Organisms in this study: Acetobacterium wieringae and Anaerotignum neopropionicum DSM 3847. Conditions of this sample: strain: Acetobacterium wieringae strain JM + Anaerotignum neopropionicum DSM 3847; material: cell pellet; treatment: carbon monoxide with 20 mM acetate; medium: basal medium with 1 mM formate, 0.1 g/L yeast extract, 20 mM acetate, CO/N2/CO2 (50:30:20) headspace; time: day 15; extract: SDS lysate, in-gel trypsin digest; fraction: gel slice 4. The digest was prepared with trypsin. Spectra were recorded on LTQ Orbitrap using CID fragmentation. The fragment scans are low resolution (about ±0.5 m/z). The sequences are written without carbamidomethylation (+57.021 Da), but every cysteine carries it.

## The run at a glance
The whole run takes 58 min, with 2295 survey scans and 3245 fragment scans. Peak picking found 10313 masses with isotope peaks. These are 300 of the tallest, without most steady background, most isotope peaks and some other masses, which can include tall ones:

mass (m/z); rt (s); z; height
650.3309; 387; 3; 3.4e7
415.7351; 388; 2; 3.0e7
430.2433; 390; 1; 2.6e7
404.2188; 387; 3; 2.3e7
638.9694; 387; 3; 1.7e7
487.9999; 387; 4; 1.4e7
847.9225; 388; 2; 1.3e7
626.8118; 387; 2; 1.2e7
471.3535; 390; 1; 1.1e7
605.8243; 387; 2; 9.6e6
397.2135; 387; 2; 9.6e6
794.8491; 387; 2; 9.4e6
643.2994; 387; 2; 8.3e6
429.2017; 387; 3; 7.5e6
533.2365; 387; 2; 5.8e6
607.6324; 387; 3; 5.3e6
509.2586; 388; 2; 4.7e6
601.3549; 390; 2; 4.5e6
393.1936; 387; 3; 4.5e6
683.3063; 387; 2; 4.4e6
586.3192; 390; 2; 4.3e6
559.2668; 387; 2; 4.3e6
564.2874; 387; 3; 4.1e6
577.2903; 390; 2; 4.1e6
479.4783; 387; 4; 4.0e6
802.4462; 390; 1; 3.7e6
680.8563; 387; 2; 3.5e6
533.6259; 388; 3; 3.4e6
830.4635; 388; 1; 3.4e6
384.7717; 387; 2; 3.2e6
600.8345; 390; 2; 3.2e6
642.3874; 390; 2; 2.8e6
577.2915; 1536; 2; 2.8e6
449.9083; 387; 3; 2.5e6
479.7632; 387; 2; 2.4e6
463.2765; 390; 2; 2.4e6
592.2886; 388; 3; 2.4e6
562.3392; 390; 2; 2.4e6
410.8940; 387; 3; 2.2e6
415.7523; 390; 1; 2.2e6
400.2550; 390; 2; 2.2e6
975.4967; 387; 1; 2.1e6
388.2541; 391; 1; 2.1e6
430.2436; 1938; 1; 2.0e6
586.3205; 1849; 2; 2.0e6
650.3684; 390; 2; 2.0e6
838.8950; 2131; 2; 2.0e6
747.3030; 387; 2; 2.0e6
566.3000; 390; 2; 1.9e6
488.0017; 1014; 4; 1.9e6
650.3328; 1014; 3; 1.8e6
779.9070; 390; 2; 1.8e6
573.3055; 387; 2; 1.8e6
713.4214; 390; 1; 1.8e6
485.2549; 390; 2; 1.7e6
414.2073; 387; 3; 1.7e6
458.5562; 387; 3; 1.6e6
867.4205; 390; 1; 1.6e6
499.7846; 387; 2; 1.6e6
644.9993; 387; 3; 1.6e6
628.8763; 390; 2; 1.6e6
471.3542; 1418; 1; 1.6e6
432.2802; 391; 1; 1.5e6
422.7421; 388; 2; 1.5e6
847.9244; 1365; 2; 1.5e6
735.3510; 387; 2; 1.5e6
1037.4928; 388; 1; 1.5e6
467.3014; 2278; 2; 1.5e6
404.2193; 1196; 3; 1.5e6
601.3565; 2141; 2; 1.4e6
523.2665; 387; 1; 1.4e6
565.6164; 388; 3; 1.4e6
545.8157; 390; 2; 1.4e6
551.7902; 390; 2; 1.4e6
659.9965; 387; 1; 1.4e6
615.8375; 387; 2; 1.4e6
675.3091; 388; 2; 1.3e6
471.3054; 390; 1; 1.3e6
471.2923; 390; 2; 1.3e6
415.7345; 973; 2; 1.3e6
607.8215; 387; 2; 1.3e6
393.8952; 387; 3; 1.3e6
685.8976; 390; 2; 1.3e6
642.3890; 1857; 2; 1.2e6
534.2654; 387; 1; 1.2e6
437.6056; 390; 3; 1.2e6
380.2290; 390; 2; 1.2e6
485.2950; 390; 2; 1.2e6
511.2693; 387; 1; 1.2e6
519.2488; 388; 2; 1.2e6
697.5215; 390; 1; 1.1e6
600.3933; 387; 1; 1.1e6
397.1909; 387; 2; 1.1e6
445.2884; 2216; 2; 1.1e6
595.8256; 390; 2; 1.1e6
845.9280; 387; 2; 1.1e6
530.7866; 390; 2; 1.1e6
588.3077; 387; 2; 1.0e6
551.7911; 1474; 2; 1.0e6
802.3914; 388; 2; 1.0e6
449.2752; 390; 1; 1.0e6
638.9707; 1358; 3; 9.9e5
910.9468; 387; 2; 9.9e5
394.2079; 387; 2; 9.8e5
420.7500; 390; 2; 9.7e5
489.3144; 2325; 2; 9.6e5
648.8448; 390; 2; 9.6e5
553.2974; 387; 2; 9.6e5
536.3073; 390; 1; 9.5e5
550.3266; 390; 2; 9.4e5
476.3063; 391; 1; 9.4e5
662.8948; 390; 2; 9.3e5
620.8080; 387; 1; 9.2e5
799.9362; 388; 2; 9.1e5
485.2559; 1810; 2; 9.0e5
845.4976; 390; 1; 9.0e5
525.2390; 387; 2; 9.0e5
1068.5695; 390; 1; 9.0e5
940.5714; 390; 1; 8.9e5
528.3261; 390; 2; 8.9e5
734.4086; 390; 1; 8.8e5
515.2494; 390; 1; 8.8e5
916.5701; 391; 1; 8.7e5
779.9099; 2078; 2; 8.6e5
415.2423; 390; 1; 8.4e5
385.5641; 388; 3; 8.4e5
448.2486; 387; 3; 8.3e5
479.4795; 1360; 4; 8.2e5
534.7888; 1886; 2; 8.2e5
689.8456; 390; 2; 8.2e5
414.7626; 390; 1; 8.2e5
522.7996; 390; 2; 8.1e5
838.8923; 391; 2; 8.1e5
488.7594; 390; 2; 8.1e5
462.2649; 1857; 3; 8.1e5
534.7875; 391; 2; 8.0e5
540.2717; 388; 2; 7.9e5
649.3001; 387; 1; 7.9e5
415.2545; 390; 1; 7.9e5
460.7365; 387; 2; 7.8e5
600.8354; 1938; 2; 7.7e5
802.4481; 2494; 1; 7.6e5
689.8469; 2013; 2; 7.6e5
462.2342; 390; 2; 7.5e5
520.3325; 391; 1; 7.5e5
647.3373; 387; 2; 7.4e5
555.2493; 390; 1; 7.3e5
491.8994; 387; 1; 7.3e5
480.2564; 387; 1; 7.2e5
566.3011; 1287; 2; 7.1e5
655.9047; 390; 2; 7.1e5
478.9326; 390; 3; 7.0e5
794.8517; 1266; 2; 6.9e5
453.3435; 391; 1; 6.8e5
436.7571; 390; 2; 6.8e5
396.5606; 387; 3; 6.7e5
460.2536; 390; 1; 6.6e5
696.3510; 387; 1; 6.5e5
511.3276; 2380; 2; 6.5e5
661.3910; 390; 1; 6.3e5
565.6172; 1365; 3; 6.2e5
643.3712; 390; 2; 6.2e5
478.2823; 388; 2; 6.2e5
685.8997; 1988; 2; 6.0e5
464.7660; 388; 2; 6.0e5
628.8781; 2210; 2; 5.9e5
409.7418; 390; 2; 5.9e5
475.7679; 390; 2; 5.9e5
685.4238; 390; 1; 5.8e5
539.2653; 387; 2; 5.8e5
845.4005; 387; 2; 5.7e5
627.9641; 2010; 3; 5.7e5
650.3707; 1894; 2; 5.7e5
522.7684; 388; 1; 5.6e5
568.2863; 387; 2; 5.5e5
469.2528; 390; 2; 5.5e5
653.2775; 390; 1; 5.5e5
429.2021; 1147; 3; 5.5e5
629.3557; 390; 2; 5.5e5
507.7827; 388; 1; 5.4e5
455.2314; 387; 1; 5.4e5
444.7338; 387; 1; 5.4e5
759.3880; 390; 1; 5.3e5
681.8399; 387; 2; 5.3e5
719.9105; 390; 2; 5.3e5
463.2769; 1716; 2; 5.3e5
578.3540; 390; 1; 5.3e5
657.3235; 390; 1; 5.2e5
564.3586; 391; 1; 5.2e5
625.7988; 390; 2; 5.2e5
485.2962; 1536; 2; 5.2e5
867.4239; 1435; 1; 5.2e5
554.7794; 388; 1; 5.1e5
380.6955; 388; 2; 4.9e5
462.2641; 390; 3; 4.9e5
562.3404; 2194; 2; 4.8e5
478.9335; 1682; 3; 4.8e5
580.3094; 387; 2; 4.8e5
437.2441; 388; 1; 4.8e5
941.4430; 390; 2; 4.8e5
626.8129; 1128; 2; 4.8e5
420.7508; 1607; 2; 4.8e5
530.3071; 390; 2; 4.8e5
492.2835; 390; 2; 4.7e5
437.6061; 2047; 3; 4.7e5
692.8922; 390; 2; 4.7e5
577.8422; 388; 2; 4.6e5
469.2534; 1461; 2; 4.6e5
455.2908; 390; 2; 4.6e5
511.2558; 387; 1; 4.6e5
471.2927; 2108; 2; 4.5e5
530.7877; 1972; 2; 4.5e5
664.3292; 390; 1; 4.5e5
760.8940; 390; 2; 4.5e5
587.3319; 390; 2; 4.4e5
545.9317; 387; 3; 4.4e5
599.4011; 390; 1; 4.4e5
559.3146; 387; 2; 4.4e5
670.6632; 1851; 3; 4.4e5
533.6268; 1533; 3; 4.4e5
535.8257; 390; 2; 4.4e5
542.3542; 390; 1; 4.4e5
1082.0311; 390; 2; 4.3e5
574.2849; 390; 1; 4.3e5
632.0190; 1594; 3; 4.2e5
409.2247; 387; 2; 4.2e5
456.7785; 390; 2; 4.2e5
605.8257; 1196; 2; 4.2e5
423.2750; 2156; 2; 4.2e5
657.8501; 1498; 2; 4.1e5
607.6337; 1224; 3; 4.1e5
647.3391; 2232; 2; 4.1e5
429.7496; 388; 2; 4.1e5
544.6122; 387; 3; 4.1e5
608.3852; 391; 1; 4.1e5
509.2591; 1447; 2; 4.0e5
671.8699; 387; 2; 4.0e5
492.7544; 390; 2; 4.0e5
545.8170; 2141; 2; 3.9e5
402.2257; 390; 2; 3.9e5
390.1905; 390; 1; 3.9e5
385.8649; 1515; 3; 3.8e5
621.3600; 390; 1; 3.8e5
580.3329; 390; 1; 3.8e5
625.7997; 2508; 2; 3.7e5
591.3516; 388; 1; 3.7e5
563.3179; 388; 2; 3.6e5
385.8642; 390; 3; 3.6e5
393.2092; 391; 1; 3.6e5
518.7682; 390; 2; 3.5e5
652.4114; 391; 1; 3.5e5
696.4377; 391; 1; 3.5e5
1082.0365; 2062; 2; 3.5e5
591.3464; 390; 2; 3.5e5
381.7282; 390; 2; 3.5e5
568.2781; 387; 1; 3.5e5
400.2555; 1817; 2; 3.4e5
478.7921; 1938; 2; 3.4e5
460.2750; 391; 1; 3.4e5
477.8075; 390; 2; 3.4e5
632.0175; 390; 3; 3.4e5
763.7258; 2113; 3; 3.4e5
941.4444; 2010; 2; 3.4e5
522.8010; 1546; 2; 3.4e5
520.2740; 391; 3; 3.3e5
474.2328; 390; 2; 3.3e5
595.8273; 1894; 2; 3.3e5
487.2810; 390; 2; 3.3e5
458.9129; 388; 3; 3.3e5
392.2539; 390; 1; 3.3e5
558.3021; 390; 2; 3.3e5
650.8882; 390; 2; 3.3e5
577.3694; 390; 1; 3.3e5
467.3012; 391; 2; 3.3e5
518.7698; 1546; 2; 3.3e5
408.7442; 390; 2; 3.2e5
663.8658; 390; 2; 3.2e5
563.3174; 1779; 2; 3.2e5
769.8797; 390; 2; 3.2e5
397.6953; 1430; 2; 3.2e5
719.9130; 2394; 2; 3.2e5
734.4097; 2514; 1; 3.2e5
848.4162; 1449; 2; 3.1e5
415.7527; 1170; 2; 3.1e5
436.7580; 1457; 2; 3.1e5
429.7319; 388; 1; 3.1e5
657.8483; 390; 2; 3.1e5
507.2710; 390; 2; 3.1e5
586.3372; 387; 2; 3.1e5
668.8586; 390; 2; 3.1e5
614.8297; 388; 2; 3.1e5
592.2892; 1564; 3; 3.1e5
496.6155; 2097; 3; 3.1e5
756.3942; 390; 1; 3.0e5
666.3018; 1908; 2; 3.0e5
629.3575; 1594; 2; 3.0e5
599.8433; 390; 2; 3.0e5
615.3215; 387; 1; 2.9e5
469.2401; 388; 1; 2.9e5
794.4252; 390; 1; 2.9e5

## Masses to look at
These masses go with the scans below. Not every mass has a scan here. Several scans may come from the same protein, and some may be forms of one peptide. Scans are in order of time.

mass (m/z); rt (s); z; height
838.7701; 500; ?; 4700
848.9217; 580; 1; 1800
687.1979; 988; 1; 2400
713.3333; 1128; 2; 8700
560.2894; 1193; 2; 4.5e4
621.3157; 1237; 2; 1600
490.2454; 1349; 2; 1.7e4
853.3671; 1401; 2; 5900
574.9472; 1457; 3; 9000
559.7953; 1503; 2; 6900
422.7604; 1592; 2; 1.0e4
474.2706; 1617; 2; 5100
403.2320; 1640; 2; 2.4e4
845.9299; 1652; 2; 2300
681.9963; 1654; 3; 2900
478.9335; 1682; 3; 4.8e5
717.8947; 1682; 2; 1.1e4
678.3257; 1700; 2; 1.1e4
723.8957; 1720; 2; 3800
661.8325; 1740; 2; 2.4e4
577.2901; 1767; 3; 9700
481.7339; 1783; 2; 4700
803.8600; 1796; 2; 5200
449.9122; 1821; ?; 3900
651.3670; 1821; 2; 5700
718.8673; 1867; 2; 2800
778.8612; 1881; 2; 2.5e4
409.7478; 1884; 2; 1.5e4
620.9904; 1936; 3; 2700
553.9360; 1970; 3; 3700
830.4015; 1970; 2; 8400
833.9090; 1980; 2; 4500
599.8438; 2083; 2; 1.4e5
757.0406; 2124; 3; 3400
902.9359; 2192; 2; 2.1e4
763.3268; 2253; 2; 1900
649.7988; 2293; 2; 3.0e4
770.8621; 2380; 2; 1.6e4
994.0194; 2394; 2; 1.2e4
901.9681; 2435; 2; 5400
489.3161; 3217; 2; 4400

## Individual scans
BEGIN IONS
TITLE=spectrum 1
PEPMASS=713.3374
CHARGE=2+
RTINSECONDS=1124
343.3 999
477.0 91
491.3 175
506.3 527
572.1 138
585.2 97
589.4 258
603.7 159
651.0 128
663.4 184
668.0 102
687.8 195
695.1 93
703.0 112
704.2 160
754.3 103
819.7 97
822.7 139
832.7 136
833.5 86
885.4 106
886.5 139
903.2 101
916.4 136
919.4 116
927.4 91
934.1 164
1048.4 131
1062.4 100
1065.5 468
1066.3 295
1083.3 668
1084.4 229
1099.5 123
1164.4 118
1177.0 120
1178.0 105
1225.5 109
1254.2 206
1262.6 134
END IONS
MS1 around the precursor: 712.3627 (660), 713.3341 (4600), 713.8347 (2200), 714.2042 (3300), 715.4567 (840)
Peak annotations: 343.3 -> y(3) +PVK, 506.3 -> y(4) +Y, 1062.4 -> y(9), 1083.3 -> b(9), 916.4 -> y(8)-NH3, 1065.5 -> b(9)-H2O, 1262.6 -> b(11)-NH3, 589.4 -> b(5)-H2O or y(10)++, 1084.4 -> b(9) isotope
Plausible peptides:
1. FTDENNQAYPVK | probable
From: C-GCAxxG-C-C family protein (ACWI_30660, A0A1F2PDT2, Acetobacterium wieringae)

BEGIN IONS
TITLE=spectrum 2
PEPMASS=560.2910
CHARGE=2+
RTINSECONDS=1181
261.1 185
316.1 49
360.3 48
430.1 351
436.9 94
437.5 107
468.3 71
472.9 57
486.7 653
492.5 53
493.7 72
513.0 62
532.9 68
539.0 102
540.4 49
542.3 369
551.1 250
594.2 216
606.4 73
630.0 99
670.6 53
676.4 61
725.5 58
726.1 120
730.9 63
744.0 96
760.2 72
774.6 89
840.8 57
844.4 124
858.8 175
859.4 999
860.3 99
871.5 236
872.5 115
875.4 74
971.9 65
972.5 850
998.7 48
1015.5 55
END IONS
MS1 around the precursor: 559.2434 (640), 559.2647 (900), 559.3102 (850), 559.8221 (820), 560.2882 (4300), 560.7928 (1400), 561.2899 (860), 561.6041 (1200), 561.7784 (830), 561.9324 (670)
Peak annotations: 261.1 -> y(2) +IE, 360.3 -> y(3) +V, 606.4 -> y(5) +M[+15.9949]V, 760.2 -> b(7), 859.4 -> b(8) +V, 430.1 -> b(8)++, 972.5 -> b(9) +I, 486.7 -> b(9)++, 551.1 -> precursor-H2O++, 860.3 -> b(8) isotope
Plausible peptides:
1. KADAQM[+15.9949]VVIE | favoured
From: Ferrous iron transport protein A (CLNEO_22160, A0A136WCN1, Anaerotignum neopropionicum), if the peptide is right

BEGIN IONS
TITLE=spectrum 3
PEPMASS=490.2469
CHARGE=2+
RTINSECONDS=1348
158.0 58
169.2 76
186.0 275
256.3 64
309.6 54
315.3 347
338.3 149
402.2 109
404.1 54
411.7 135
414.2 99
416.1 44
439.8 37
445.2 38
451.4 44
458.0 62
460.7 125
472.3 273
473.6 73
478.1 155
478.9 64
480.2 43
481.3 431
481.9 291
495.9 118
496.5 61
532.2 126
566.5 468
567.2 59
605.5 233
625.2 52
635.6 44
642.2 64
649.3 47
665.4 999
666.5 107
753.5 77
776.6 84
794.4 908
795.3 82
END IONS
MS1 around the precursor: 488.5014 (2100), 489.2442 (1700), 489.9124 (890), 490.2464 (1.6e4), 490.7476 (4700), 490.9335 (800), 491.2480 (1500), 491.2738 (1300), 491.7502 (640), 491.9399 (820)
Peak annotations: 338.3 -> y(2) +YR, 451.4 -> y(3) +L, 566.5 -> y(4) +D, 665.4 -> y(5) +V, 794.4 -> y(6) +E, 186.0 -> b(2) +NA, 315.3 -> b(3) +E, 414.2 -> b(4) +V, 642.2 -> b(6) +DL, 169.2 -> b(2)-NH3, 625.2 -> b(6)-NH3, 481.3 -> precursor-H2O++, 666.5 -> y(5) isotope, 795.3 -> y(6) isotope
Plausible peptides:
1. NAEVDLYR | secure
From: Flavodoxin (FXB42_15650, A0A5D0WI40, Acetobacterium wieringae)

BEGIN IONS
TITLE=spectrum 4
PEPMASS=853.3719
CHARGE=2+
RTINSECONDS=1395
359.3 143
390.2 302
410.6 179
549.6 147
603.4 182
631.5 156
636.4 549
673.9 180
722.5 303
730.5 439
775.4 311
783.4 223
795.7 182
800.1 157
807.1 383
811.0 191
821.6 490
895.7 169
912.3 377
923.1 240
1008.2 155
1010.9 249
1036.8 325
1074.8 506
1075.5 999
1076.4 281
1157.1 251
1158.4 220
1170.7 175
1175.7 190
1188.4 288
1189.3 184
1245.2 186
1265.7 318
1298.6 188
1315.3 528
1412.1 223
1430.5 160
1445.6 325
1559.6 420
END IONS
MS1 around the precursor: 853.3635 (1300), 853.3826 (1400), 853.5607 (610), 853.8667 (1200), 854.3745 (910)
Peak annotations: 636.4 -> y(6), 783.4 -> y(7) +M[+15.9949], 912.3 -> y(8) +E, 1075.5 -> y(9) +Y, 1188.4 -> y(10) +I, 1445.6 -> y(12) +EQ, 390.2 -> b(3) +M[+15.9949]IE, 631.5 -> b(5) +QI, 1430.5 -> b(12), 1559.6 -> b(13) +E, 603.4 -> a(5), 1298.6 -> y(11)-H2O or b(11)-NH3, 1076.4 -> y(9) isotope, 1189.3 -> y(10) isotope
Plausible peptides:
1. M[+15.9949]IEQIYEM[+15.9949]STGDEK | secure
From: Cupin domain protein (CLNEO_09520, A0A136WGN6, Anaerotignum neopropionicum)

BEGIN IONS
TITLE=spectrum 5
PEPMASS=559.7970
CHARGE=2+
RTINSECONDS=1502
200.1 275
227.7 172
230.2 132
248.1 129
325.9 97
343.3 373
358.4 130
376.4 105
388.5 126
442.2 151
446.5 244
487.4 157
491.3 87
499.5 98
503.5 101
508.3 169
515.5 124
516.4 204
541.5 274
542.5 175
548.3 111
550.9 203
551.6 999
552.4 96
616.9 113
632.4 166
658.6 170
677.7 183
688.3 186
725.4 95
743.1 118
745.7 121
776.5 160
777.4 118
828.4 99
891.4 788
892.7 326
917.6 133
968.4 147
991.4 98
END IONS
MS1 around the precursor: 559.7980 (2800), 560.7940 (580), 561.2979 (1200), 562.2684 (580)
Peak annotations: 248.1 -> y(2) +TK, 376.4 -> y(3) +K, 491.3 -> y(4) +D, 776.5 -> y(6) +VW, 891.4 -> y(7) +D, 446.5 -> y(7)++, 343.3 -> b(3) +NID, 442.2 -> b(4) +V, 230.2 -> y(2)-H2O, 725.4 -> b(6)-H2O, 200.1 -> a(2), 550.9 -> precursor-H2O++
Plausible peptides:
1. NIDVWDKTK | secure
From: Ribosome hibernation promoting factor (yvyD, A0A136WIR5, Anaerotignum neopropionicum)

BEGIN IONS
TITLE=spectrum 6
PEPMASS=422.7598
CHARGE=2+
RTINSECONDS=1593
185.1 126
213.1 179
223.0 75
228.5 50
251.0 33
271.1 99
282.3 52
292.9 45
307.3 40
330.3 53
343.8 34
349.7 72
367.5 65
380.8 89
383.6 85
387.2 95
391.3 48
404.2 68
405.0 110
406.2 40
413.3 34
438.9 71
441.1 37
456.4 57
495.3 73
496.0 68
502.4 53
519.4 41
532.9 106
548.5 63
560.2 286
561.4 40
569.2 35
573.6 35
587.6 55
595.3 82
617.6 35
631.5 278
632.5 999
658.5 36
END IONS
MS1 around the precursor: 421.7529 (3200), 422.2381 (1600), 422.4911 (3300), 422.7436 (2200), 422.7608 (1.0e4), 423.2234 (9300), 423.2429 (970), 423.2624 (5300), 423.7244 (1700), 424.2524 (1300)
Peak annotations: -
Plausible peptides: unidentified

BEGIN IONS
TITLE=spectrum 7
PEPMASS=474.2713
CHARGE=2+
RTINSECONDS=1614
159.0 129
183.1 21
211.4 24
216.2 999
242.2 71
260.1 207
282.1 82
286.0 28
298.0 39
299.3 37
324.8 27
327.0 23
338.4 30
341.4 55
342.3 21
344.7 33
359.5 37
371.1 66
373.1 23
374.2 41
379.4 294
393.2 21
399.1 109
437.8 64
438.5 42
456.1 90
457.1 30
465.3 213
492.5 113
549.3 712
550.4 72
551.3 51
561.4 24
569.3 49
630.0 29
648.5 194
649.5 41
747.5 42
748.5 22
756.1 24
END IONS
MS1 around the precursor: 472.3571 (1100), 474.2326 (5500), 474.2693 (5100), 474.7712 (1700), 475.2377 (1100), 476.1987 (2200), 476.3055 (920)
Peak annotations: 379.4 -> y(3) +GM[+15.9949]R, 492.5 -> y(4) +I, 549.3 -> y(5) +G, 648.5 -> y(6) +V, 324.8 -> y(6)++, 747.5 -> y(7) +V, 399.1 -> b(4), 456.1 -> b(5) +G, 569.3 -> b(6) +I, 183.1 -> b(2)-H2O, 282.1 -> b(3)-H2O, 465.3 -> precursor-H2O++, 457.1 -> b(5) isotope, 550.4 -> y(5) isotope, 649.5 -> y(6) isotope, 748.5 -> y(7) isotope
Plausible peptides:
1. LSVVGIGM[+15.9949]R | secure
From: Aspartokinase (FXB42_11055, A0A5D0WM13, Acetobacterium wieringae)

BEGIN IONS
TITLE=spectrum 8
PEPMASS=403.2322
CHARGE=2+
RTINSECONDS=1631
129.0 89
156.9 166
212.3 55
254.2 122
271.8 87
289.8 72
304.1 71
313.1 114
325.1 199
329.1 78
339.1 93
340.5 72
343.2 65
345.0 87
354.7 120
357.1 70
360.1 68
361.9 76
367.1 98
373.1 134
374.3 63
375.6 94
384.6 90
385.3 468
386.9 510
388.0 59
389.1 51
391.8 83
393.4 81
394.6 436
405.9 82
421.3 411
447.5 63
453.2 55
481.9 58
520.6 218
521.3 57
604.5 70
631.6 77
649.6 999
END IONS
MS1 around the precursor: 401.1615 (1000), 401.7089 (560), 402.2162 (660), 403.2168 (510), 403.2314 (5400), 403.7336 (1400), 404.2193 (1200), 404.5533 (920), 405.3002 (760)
Peak annotations: 421.3 -> y(3) +FVR, 520.6 -> y(4) +V, 649.6 -> y(5) +E, 385.3 -> b(4), 394.6 -> precursor-H2O++
Plausible peptides:
1. GVEVFVR | probable
From: Ferrous iron transport protein A (CLNEO_22160, A0A136WCN1, Anaerotignum neopropionicum)

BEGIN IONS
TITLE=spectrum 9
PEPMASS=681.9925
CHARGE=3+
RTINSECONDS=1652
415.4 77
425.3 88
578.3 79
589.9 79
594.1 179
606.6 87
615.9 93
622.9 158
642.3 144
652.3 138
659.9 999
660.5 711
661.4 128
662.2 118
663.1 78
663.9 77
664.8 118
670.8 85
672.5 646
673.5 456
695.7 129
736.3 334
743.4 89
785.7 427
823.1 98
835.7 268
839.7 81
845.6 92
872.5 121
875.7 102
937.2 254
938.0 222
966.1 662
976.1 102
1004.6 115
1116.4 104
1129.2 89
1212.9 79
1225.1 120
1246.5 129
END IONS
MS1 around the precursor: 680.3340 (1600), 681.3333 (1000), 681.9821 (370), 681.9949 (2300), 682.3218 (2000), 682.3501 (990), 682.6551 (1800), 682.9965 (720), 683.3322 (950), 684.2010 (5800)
Peak annotations: 743.4 -> y(6), 872.5 -> y(7) +E, 1116.4 -> y(9) +DE, 736.3 -> y(12)++ +IIE, 785.7 -> y(13)++ +V, 835.7 -> y(14)++ +V, 606.6 -> y(15)+++ +M[+15.9949], 966.1 -> y(17)++ +GG, 670.8 -> y(11)-H2O++, 642.3 -> b(12)-H2O++
Plausible peptides:
1. LGGM[+15.9949]VVIIEDEENESHEK | secure
From: Uncharacterized protein (CLNEO_28150, A0A136WBF0, Anaerotignum neopropionicum)

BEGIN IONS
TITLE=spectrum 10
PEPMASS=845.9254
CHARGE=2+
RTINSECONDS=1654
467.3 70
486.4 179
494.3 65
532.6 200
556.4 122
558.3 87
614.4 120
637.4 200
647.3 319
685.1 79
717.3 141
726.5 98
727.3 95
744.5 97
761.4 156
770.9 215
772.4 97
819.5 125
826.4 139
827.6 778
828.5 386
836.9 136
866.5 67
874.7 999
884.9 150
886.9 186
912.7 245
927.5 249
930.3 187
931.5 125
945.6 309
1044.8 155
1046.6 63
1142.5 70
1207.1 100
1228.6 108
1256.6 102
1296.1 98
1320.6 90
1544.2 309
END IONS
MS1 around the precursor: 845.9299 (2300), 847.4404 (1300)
Peak annotations: -
Plausible peptides: not identified

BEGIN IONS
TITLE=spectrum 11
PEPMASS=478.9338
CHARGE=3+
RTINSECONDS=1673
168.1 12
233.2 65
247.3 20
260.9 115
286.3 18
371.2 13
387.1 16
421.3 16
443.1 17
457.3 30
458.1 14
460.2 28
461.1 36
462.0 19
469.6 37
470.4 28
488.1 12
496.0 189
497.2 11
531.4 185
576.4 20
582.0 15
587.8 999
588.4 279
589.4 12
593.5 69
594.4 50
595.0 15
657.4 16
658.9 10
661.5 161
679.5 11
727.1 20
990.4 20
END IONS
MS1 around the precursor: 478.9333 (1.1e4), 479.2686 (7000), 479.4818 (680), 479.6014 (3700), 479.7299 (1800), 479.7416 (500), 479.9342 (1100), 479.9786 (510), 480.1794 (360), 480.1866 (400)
Peak annotations: 496.0 -> y(4), 531.4 -> y(10)++, 587.8 -> y(11)++ +I, 661.5 -> y(12)++ +F, 260.9 -> b(2) +IF, 727.1 -> b(7), 461.1 -> b(9)-H2O++, 497.2 -> y(4) isotope
Plausible peptides:
1. IFIAPNADPAIHR | secure
From: Uncharacterized protein (ACWI_06640, A0A1F2PMJ3, Acetobacterium wieringae)

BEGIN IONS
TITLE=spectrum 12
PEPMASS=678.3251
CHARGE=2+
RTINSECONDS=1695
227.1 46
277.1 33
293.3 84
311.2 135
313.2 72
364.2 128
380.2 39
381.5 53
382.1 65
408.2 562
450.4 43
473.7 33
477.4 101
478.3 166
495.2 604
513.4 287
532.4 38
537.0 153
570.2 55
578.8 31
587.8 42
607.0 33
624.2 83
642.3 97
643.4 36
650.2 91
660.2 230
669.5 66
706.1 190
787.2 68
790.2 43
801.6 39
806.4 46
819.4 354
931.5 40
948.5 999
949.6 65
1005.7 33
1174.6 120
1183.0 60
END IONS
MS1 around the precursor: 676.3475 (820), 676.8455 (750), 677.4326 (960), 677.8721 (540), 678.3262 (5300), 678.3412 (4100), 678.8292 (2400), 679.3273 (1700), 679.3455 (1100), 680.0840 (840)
Peak annotations: 311.2 -> y(2) +EY, 408.2 -> y(3) +P, 537.0 -> y(4) +E, 650.2 -> y(5) +I, 806.4 -> y(7) +GV, 706.1 -> b(7), 819.4 -> b(8) +I, 948.5 -> b(9) +E, 1174.6 -> b(11) +PE, 587.8 -> b(11)++, 293.3 -> y(2)-H2O, 532.4 -> b(5)-H2O, 801.6 -> b(8)-H2O, 931.5 -> b(9)-NH3, 669.5 -> precursor-H2O++, 949.6 -> b(9) isotope
Plausible peptides:
1. KNGSYGVIEPEY | secure
From: Ribosome hibernation promoting factor (yvyD, A0A136WIR5, Anaerotignum neopropionicum)

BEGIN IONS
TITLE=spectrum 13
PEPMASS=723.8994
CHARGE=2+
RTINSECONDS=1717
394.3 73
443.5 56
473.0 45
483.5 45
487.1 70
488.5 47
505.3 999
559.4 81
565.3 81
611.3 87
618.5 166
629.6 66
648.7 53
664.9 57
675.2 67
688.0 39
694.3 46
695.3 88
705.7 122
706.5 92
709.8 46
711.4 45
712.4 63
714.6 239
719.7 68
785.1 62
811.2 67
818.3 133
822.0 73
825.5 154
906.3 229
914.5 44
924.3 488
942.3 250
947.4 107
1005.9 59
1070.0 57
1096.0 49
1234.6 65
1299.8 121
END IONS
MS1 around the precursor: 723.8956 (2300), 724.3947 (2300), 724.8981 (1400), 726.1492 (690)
Peak annotations: 505.3 -> y(4), 618.5 -> y(5) +I, 818.3 -> y(7) +VT, 947.4 -> y(8) +E, 1234.6 -> y(11) +STV, 629.6 -> b(6), 942.3 -> b(9) +VTI, 487.1 -> y(4)-H2O, 565.3 -> y(10)-H2O++, 611.3 -> b(6)-H2O, 914.5 -> a(9)
Plausible peptides:
1. LVSTVEVTIPM[+15.9949]NK | secure
From: Ribosome hibernation promoting factor (yvyD, A0A136WIR5, Anaerotignum neopropionicum)

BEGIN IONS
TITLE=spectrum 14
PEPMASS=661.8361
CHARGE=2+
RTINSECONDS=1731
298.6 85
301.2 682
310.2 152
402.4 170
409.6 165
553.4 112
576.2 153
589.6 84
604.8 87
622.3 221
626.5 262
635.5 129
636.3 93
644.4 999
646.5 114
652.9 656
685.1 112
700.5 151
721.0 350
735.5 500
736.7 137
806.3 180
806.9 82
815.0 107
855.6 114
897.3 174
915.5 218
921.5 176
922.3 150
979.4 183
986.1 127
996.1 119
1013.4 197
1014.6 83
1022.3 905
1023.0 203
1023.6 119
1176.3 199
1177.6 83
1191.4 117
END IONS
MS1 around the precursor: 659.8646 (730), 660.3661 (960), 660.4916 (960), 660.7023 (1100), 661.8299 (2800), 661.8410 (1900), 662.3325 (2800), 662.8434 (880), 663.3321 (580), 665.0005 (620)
Peak annotations: 310.2 -> y(2) +YK, 622.3 -> y(5) +NVV, 735.5 -> y(6) +L, 806.3 -> y(7) +A, 921.5 -> y(8) +D, 1022.3 -> y(9) +T, 576.2 -> y(10)++ +E, 604.8 -> y(11)++ +G, 301.2 -> b(3) +NGE, 402.4 -> b(4) +T, 1013.4 -> b(10), 897.3 -> b(9)-NH3, 652.9 -> precursor-H2O++, 736.7 -> y(6) isotope, 1014.6 -> b(10) isotope
Plausible peptides:
1. NGETDALNVVYK | secure
From: Ribosome hibernation promoting factor (yvyD, A0A136WIR5, Anaerotignum neopropionicum)

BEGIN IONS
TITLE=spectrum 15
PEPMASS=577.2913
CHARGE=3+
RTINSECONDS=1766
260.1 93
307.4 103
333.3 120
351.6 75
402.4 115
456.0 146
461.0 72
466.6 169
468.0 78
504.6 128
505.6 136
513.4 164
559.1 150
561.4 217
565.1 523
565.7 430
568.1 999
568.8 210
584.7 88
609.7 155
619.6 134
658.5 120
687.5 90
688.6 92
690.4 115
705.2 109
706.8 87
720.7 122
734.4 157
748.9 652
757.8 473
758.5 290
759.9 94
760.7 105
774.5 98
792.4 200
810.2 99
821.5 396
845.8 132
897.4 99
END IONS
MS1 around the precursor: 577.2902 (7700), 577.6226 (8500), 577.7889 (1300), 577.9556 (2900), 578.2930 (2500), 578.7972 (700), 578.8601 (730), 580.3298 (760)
Peak annotations: 561.4 -> y(6), 757.8 -> y(15)++, 720.7 -> b(6), 513.4 -> b(9)++ +FAS, 461.0 -> b(8)-H2O++, 504.6 -> b(9)-H2O++ or y(5), 792.4 -> y(9) or b(16)++
Plausible peptides:
1. SKPPFYFASGSGSVNGK | probable
From: Beta-hydroxyacyl-ACP dehydratase (FXB42_05985, A0A5D0WR21, Acetobacterium wieringae)

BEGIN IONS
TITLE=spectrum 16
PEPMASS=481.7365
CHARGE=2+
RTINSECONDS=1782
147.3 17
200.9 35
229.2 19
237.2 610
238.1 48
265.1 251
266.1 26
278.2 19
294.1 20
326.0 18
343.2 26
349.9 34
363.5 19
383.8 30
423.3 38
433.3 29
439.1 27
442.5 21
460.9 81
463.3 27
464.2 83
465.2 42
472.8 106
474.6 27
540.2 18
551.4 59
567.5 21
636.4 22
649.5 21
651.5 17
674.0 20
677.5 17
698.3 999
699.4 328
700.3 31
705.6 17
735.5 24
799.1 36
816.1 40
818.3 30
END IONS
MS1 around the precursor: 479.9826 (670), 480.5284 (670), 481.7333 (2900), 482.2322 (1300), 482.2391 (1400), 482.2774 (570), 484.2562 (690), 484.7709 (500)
Peak annotations: 294.1 -> y(2) +FK, 423.3 -> y(3) +E, 551.4 -> y(4) +Q, 698.3 -> y(5) +F, 349.9 -> y(5)++, 265.1 -> b(2) +TY, 540.2 -> b(4) +FQ, 237.2 -> a(2), 472.8 -> precursor-H2O++, 699.4 -> y(5) isotope
Plausible peptides:
1. TYFQEFK | probable
From: Toxin-antitoxin system, antitoxin component (FXB42_08800, A0A5D0WQC4, Acetobacterium wieringae)

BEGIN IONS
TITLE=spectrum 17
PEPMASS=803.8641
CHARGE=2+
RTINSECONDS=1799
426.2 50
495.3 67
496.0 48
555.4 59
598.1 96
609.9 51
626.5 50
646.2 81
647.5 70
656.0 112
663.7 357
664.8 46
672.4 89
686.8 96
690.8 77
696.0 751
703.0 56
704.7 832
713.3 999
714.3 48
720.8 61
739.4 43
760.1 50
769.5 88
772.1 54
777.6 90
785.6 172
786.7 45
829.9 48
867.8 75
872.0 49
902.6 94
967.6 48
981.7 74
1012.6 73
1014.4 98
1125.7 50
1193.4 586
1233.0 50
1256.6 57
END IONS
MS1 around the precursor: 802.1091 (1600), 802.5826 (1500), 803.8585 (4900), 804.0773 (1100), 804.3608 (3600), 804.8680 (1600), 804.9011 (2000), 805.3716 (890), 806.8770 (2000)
Peak annotations: 967.6 -> y(8), 1193.4 -> y(10) +PE, 777.6 -> b(7), 1125.7 -> b(10) +FSN, 663.7 -> b(12)++ +SN, 713.3 -> b(13)++ +V
Plausible peptides:
1. DQGLPEHFSNSNVY | favoured
From: Cupin domain protein (CLNEO_09520, A0A136WGN6, Anaerotignum neopropionicum), if the peptide is right

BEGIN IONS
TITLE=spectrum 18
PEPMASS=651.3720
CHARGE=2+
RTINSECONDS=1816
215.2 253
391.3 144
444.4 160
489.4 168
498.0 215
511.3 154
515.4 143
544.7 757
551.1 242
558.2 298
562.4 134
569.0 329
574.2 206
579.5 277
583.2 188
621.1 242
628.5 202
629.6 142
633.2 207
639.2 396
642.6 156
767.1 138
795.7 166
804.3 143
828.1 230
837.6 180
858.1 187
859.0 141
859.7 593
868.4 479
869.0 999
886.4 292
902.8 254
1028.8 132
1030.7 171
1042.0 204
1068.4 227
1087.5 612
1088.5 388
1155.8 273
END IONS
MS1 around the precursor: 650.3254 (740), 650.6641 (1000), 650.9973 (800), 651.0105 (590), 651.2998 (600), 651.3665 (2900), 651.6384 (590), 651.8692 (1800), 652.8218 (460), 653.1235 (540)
Peak annotations: 444.4 -> y(4), 1030.7 -> y(9), 1087.5 -> y(10) +G, 544.7 -> y(10)++, 215.2 -> b(2) +TI, 515.4 -> b(5) +GKD, 1155.8 -> b(11), 642.6 -> precursor-H2O++, 1088.5 -> y(10) isotope
Plausible peptides:
1. TIGKDDLDIALK | secure
From: Aspartokinase (lysC, A0A136WBQ0, Anaerotignum neopropionicum)

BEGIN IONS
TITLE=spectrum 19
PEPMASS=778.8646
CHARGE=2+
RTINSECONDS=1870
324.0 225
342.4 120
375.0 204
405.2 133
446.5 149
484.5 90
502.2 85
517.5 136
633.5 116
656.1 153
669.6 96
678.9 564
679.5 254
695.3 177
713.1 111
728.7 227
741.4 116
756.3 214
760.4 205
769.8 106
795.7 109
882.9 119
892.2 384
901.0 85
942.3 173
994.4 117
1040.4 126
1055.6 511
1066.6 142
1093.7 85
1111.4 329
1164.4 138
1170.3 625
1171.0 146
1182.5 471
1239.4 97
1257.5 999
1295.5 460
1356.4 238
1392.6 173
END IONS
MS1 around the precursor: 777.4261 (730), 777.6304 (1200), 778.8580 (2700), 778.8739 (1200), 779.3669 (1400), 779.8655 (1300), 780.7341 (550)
Peak annotations: 375.0 -> y(3) +LDK, 517.5 -> y(5) +AA, 892.2 -> y(8) +DM[+15.9949]I, 1055.6 -> y(9) +Y, 1170.3 -> y(10) +D, 1257.5 -> y(11) +S, 1356.4 -> y(12) +V, 678.9 -> y(12)++, 502.2 -> b(5), 1040.4 -> b(9), 1111.4 -> b(10) +A, 1182.5 -> b(11) +A, 1295.5 -> b(12) +L, 760.4 -> y(7)-NH3, 1164.4 -> b(11)-H2O, 1392.6 -> b(13)-H2O, 769.8 -> precursor-H2O++
Plausible peptides:
1. AEVSDYDM[+15.9949]IAALDK | secure
From: Ribosome hibernation promoting factor (yvyD, A0A136WIR5, Anaerotignum neopropionicum)

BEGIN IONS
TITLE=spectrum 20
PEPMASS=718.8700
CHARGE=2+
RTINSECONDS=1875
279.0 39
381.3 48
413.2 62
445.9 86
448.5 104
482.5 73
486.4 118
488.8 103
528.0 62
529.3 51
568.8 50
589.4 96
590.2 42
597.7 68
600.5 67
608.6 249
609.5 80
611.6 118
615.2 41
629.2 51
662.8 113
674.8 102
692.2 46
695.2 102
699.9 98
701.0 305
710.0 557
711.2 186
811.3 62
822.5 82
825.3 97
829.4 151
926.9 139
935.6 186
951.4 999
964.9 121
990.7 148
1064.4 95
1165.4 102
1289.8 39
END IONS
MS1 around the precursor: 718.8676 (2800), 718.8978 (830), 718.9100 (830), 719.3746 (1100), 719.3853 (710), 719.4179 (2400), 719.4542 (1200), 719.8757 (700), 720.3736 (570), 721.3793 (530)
Peak annotations: 448.5 -> y(4), 608.6 -> y(5) +C, 822.5 -> y(7) +IT, 951.4 -> y(8) +E, 1064.4 -> y(9) +I, 1165.4 -> y(10) +T, 486.4 -> b(5), 615.2 -> b(6) +E, 829.4 -> b(8) +IT, 692.2 -> y(6)-NH3, 811.3 -> b(8)-H2O, 710.0 -> precursor-H2O++, 609.5 -> y(5) isotope
Plausible peptides:
1. VGDTIEITCSLTK | probable
From: Beta-hydroxyacyl-ACP dehydratase (FXB42_05985, A0A5D0WR21, Acetobacterium wieringae)

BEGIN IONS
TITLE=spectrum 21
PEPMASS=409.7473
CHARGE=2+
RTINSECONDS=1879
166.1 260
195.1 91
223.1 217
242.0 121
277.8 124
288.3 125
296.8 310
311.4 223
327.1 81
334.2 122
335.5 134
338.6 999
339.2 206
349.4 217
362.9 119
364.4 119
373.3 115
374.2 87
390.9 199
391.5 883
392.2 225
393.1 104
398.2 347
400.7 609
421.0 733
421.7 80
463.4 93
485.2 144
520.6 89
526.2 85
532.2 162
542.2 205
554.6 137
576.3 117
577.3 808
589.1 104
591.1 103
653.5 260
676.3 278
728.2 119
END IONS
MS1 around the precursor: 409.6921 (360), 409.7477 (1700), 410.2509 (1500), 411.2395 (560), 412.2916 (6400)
Peak annotations: 166.1 -> y(1) +F, 421.0 -> y(3) +VR, 577.3 -> y(5) +GV, 676.3 -> y(6) +V, 338.6 -> y(6)++, 242.0 -> b(3) +AAV, 398.2 -> b(5) +GV, 653.5 -> b(7) +VR, 400.7 -> precursor-H2O++
Plausible peptides:
1. AAVGVVRF | secure
From: Uncharacterized protein (ACWI_06640, A0A1F2PMJ3, Acetobacterium wieringae)

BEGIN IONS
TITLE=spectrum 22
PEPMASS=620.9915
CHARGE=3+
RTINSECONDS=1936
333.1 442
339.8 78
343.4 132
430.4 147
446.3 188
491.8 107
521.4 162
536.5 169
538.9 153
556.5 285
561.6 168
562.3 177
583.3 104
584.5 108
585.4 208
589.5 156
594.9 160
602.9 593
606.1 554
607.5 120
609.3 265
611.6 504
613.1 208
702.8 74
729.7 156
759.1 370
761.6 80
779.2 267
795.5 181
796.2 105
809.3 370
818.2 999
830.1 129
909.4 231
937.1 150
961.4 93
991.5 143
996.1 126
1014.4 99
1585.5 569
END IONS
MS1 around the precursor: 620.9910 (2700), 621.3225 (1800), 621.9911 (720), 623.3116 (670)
Peak annotations: 333.1 -> y(3) +TGR, 606.1 -> y(6) +TTA, 761.6 -> y(14)++, 818.2 -> y(15)++ +I, 583.3 -> y(16)+++ +L, 584.5 -> b(5), 729.7 -> b(13)++, 594.9 -> y(11)-H2O++
Plausible peptides:
1. LLIDEAEKIDDTTATGR | favoured
From: Beta-hydroxyacyl-ACP dehydratase (FXB42_05985, A0A5D0WR21, Acetobacterium wieringae), if the peptide is right

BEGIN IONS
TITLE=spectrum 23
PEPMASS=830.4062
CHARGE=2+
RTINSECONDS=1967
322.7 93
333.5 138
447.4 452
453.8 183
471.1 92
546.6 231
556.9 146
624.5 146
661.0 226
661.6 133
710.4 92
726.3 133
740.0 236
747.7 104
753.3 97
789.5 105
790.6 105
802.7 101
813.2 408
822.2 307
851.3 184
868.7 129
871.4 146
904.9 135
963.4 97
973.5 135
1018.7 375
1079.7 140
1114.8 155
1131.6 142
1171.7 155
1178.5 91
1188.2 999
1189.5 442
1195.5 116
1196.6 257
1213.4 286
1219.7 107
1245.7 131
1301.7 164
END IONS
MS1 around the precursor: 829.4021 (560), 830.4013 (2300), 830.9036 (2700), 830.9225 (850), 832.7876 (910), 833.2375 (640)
Peak annotations: 447.4 -> y(3) +HQY, 661.6 -> y(5) +DV, 789.5 -> y(6) +Q, 1018.7 -> y(8) +ND, 1131.6 -> y(9) +L, 1301.7 -> y(11) +IG, 871.4 -> b(9), 1114.8 -> b(11) +QD, 740.0 -> b(14)++ +VHQ, 1171.7 -> y(10)-NH3, 624.5 -> b(7)-H2O, 1195.5 -> b(12)-H2O, 1196.6 -> b(12)-NH3
Plausible peptides:
1. GTLSIGLNDQDVHQY | secure
From: Cupin domain protein (CLNEO_09520, A0A136WGN6, Anaerotignum neopropionicum)

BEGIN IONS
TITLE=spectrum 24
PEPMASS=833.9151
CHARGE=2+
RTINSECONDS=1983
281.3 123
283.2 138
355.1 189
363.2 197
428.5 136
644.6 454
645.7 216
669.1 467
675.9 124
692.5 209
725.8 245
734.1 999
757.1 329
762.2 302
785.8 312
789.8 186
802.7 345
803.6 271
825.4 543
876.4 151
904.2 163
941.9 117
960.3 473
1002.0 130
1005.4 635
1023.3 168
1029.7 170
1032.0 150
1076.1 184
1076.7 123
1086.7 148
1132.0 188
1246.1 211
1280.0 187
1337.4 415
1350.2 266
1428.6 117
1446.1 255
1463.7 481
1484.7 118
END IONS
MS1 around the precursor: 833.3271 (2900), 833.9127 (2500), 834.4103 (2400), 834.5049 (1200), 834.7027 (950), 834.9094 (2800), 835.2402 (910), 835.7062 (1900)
Peak annotations: 757.1 -> y(7), 904.2 -> y(8) +F, 1337.4 -> y(12), 669.1 -> y(12)++, 734.1 -> y(13)++ +E, 1023.3 -> b(9), 1350.2 -> b(12) +AQQ, 1463.7 -> b(13) +I, 1076.1 -> b(10)-H2O
Plausible peptides:
1. SLEGNM[+15.9949]DFIAQQIGK | secure
From: Flavodoxin (FXB42_15650, A0A5D0WI40, Acetobacterium wieringae)

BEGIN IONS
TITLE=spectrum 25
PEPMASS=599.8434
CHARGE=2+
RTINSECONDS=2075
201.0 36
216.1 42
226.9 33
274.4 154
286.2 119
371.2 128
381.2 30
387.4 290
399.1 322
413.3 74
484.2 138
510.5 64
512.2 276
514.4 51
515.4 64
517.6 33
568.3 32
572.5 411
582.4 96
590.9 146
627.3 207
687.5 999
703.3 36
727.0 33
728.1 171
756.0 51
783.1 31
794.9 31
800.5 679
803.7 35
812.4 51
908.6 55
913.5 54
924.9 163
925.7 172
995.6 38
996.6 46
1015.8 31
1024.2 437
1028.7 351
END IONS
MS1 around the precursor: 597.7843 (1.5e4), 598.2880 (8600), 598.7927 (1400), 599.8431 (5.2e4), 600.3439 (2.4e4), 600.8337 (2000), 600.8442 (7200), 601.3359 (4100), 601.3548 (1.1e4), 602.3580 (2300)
Peak annotations: 274.4 -> y(2) +VR, 387.4 -> y(3) +I, 515.4 -> y(4) +Q, 572.5 -> y(5) +G, 687.5 -> y(6) +D, 800.5 -> y(7) +L, 913.5 -> y(8) +I, 1028.7 -> y(9) +D, 286.2 -> b(3) +AVD, 399.1 -> b(4) +I, 512.2 -> b(5) +L, 627.3 -> b(6) +D, 812.4 -> b(8) +GQ, 925.7 -> b(9) +I, 381.2 -> b(4)-H2O, 908.6 -> b(9)-NH3, 371.2 -> a(4), 996.6 -> a(10), 590.9 -> precursor-H2O++
Plausible peptides:
1. AVDILDGQIVR | secure
From: Ribosome hibernation promoting factor (yvyD, A0A136WIR5, Anaerotignum neopropionicum)

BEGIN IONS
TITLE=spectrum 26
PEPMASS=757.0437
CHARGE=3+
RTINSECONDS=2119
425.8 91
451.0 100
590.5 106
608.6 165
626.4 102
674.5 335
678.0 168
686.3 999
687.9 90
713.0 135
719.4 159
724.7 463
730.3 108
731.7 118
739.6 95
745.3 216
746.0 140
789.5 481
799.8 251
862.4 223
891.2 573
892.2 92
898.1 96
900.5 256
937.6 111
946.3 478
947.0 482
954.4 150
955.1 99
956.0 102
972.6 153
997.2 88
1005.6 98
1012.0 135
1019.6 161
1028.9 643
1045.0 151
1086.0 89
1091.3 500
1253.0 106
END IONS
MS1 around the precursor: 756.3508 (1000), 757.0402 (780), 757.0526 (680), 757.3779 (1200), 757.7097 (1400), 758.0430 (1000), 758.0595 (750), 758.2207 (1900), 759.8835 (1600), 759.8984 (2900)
Peak annotations: 674.5 -> y(6), 900.5 -> y(8) +PE, 451.0 -> y(8)++, 687.9 -> y(12)++, 731.7 -> y(13)++ +S, 1028.9 -> y(18)++, 686.3 -> y(18)+++, 1086.0 -> y(19)++ +N, 1005.6 -> b(18)++, 1019.6 -> y(18)-H2O++, 862.4 -> y(15)++ or b(15)++, 891.2 -> y(16)++ or b(16)++, 955.1 -> b(17)++ or y(17)++
Plausible peptides:
1. VNM[+15.9949]QGFDSLDFVPEKGQTIK | secure
From: DUF3221 domain-containing protein (ACWI_01550, A0A1F2PN49, Acetobacterium wieringae)

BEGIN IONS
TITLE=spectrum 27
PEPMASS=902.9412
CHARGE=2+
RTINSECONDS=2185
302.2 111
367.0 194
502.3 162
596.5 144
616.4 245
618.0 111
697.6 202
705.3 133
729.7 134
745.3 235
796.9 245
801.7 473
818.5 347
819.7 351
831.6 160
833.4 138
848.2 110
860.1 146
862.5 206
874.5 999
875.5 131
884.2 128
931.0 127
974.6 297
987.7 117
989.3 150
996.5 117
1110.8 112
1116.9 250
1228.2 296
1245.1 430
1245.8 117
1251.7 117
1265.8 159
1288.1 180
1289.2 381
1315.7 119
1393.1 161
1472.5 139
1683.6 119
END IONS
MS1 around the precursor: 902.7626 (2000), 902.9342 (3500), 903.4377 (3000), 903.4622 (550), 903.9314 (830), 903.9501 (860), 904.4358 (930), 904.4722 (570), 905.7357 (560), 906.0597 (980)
Peak annotations: 745.3 -> y(6), 874.5 -> y(7) +E, 987.7 -> y(8) +I, 1245.8 -> y(10) +EE, 818.5 -> b(7), 875.5 -> y(7) isotope
Plausible peptides:
1. LALDM[+15.9949]EEIENDDLIR | probable
From: C-GCAxxG-C-C family protein (ACWI_30660, A0A1F2PDT2, Acetobacterium wieringae)

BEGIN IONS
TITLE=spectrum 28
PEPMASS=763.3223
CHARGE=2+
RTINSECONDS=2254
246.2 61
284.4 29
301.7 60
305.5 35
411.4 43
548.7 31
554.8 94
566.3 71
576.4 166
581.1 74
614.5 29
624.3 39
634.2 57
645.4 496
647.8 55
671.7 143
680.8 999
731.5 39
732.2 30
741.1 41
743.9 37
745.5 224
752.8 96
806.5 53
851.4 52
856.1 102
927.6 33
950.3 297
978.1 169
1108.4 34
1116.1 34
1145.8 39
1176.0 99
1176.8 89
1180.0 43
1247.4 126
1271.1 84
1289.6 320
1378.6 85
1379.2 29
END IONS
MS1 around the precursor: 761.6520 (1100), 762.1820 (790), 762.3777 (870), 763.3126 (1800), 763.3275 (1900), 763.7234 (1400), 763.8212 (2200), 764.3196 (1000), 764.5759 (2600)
Peak annotations: -
Plausible peptides: not identified

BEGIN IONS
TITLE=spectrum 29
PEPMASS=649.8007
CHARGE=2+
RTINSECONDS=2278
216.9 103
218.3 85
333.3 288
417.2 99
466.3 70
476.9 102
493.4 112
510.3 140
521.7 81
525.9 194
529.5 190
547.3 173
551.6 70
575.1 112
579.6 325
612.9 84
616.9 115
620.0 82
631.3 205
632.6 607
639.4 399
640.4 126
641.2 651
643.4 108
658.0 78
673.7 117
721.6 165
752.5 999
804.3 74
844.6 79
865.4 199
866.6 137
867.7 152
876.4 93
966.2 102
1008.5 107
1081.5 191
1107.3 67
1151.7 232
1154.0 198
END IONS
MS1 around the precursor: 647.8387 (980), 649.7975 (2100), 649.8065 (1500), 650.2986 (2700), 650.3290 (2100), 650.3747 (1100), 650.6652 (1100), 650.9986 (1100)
Peak annotations: 510.3 -> y(4), 639.4 -> y(5) +E, 752.5 -> y(6) +L, 865.4 -> y(7) +L, 1081.5 -> y(9) +DT, 218.3 -> b(2) +CG, 333.3 -> b(3) +D, 547.3 -> b(5) +TL, 876.4 -> b(8) +LES, 493.4 -> y(4)-NH3, 641.2 -> precursor-H2O++, 640.4 -> y(5) isotope, 866.6 -> y(7) isotope
Plausible peptides:
1. CGDTLLESFEK | secure
From: C-GCAxxG-C-C family protein (ACWI_30660, A0A1F2PDT2, Acetobacterium wieringae)

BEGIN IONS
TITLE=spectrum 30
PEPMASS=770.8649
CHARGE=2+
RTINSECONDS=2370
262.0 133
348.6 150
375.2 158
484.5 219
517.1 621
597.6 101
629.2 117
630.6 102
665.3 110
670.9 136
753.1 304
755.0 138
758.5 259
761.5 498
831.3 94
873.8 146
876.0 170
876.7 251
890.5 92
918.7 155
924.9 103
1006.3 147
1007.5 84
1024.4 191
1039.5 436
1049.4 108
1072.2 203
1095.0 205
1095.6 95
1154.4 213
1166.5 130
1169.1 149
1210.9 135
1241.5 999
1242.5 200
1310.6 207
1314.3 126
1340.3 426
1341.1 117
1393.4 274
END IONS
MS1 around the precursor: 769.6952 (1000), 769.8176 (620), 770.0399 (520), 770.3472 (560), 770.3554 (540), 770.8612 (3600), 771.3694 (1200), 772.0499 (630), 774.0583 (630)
Compared with scan 19, this peptide measures about 16.00 Da lighter. Recurring here: scan 19's y(3) and y(5). Moved by the same mass: that scan's b(9) to 1024.4, b(11) to 1166.5, y(9) to 1039.5, y(10) to 1154.4, y(11) to 1241.5.
Peak annotations: 262.0 -> y(2) +DK, 375.2 -> y(3) +L, 517.1 -> y(5) +AA, 1039.5 -> y(9), 1154.4 -> y(10) +D, 1241.5 -> y(11) +S, 1340.3 -> y(12) +V, 670.9 -> y(12)++, 665.3 -> b(6), 1024.4 -> b(9) +DMI, 1166.5 -> b(11) +AA, 1006.3 -> b(9)-H2O, 1242.5 -> y(11) isotope, 1341.1 -> y(12) isotope
Plausible peptides:
1. AEVSDYDMIAALDK | secure
From: Ribosome hibernation promoting factor (yvyD, A0A136WIR5, Anaerotignum neopropionicum)

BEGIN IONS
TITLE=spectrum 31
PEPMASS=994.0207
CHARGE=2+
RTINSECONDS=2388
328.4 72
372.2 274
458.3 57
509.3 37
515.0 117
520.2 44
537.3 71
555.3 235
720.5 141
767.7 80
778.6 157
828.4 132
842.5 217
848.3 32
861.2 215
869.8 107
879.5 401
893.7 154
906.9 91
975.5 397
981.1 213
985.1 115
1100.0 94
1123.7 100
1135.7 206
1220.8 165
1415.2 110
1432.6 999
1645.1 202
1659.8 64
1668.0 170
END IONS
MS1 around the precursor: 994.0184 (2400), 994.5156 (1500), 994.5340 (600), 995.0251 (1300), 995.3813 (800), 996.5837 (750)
Peak annotations: 520.2 -> y(4), 778.6 -> y(6) +EE, 893.7 -> y(7) +D, 1135.7 -> y(9) +EL, 1432.6 -> y(12) +PEA, 1645.1 -> y(14) +LV, 879.5 -> y(15)++ +I, 555.3 -> b(5), 537.3 -> b(5)-H2O, 1659.8 -> b(15)-H2O, 985.1 -> precursor-H2O++
Plausible peptides:
1. QTILVPEAELDEEPLYK | secure
From: Ribosome hibernation promoting factor (yvyD, A0A136WIR5, Anaerotignum neopropionicum)

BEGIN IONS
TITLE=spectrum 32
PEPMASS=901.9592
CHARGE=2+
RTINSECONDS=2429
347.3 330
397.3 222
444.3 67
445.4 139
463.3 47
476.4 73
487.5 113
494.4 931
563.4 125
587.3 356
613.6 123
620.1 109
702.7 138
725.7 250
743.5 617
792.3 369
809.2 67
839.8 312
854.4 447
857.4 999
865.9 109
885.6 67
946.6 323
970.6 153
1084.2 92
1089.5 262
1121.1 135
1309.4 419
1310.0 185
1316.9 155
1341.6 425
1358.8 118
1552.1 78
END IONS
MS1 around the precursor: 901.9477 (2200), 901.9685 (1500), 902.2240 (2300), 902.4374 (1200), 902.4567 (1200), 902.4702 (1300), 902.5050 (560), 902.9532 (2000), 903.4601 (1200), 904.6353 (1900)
Peak annotations: 347.3 -> y(3) +LSK, 743.5 -> y(7), 857.4 -> y(8) +N, 970.6 -> y(9) +I, 1309.4 -> y(12) +PEL, 494.4 -> b(4), 946.6 -> b(8), 1341.6 -> b(12), 444.3 -> y(4)-H2O, 445.4 -> y(4)-NH3, 476.4 -> b(4)-H2O, 1552.1 -> b(14)-H2O, 563.4 -> a(5)
Plausible peptides:
1. FGECPELINPAIDLSK | probable
From: Flavodoxin (FXB42_15650, A0A5D0WI40, Acetobacterium wieringae)

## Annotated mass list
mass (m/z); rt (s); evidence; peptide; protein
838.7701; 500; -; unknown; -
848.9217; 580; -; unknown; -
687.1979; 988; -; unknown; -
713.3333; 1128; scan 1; FTDENNQAYPVK; C-GCAxxG-C-C family protein (A0A1F2PDT2)
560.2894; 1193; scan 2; KADAQM[+15.9949]VVIE (uncertain); Ferrous iron transport protein A (A0A136WCN1), if the peptide is right
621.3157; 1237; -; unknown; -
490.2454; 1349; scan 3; NAEVDLYR; Flavodoxin (A0A5D0WI40)
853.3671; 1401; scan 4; M[+15.9949]IEQIYEM[+15.9949]STGDEK; Cupin domain protein (A0A136WGN6)
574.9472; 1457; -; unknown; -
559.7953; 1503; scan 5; NIDVWDKTK; yvyD
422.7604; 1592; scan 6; unknown; -
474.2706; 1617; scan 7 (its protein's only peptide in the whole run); LSVVGIGM[+15.9949]R; Aspartokinase (A0A5D0WM13) (rests on one peptide)
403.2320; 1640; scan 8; GVEVFVR; Ferrous iron transport protein A (A0A136WCN1)
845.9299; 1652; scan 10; unknown; -
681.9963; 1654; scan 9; LGGM[+15.9949]VVIIEDEENESHEK; Uncharacterized protein (A0A136WBF0)
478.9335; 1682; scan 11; IFIAPNADPAIHR; Uncharacterized protein (A0A1F2PMJ3)
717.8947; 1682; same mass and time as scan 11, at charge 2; IFIAPNADPAIHR; Uncharacterized protein (A0A1F2PMJ3)
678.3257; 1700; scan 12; KNGSYGVIEPEY; yvyD
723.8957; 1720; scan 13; LVSTVEVTIPM[+15.9949]NK; yvyD
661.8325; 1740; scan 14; NGETDALNVVYK; yvyD
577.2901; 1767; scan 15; SKPPFYFASGSGSVNGK; Beta-hydroxyacyl-ACP dehydratase (A0A5D0WR21)
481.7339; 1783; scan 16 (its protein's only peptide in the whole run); TYFQEFK; Toxin-antitoxin system, antitoxin component (A0A5D0WQC4) (rests on one peptide)
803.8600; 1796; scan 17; DQGLPEHFSNSNVY (uncertain); Cupin domain protein (A0A136WGN6), if the peptide is right
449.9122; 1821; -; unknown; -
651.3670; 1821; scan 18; TIGKDDLDIALK; lysC
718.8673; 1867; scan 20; VGDTIEITCSLTK; Beta-hydroxyacyl-ACP dehydratase (A0A5D0WR21)
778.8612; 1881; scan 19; AEVSDYDM[+15.9949]IAALDK; yvyD
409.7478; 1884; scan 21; AAVGVVRF; Uncharacterized protein (A0A1F2PMJ3)
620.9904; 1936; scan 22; LLIDEAEKIDDTTATGR (uncertain); Beta-hydroxyacyl-ACP dehydratase (A0A5D0WR21), if the peptide is right
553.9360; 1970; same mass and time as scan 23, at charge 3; GTLSIGLNDQDVHQY; Cupin domain protein (A0A136WGN6)
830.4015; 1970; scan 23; GTLSIGLNDQDVHQY; Cupin domain protein (A0A136WGN6)
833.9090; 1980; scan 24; SLEGNM[+15.9949]DFIAQQIGK; Flavodoxin (A0A5D0WI40)
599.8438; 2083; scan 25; AVDILDGQIVR; yvyD
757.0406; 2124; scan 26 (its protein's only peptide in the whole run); VNM[+15.9949]QGFDSLDFVPEKGQTIK; DUF3221 domain-containing protein (A0A1F2PN49) (rests on one peptide)
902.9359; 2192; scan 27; LALDM[+15.9949]EEIENDDLIR; C-GCAxxG-C-C family protein (A0A1F2PDT2)
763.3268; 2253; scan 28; unknown; -
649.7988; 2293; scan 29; CGDTLLESFEK; C-GCAxxG-C-C family protein (A0A1F2PDT2)
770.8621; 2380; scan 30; AEVSDYDMIAALDK; yvyD
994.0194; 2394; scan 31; QTILVPEAELDEEPLYK; yvyD
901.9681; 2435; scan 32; FGECPELINPAIDLSK; Flavodoxin (A0A5D0WI40)
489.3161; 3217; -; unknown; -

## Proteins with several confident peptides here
- Scans 1, 27 and 29: 3 peptides of C-GCAxxG-C-C family protein (ACWI_30660, A0A1F2PDT2, Acetobacterium wieringae). These scans cover residues 25-39 and 111-133 of its 150 residues.
- Scans 3, 24 and 32: 3 peptides of Flavodoxin (FXB42_15650, A0A5D0WI40, Acetobacterium wieringae). These scans cover residues 9-31 and 55-70 of its 160 residues.
- Scans 4 and 23: 2 peptides of Cupin domain protein (CLNEO_09520, A0A136WGN6, Anaerotignum neopropionicum). These scans cover residues 1-14 and 54-68 of its 104 residues. Scan 17 may belong here too.
- Scans 5, 12, 13, 14, 19, 25, 30 and 31: 7 peptides of Ribosome hibernation promoting factor (yvyD, A0A136WIR5, Anaerotignum neopropionicum). These scans cover residues 9-17, 46-58, 63-87, 108-124, 157-168 and 170-181 of its 181 residues.
- Scans 11 and 21: 2 peptides of Uncharacterized protein (ACWI_06640, A0A1F2PMJ3, Acetobacterium wieringae). These scans cover residues 8-20 and 78-85 of its 100 residues.
- Scans 15 and 20: 2 peptides of Beta-hydroxyacyl-ACP dehydratase (FXB42_05985, A0A5D0WR21, Acetobacterium wieringae). These scans cover residues 96-125 of its 138 residues. Scan 22 may belong here too.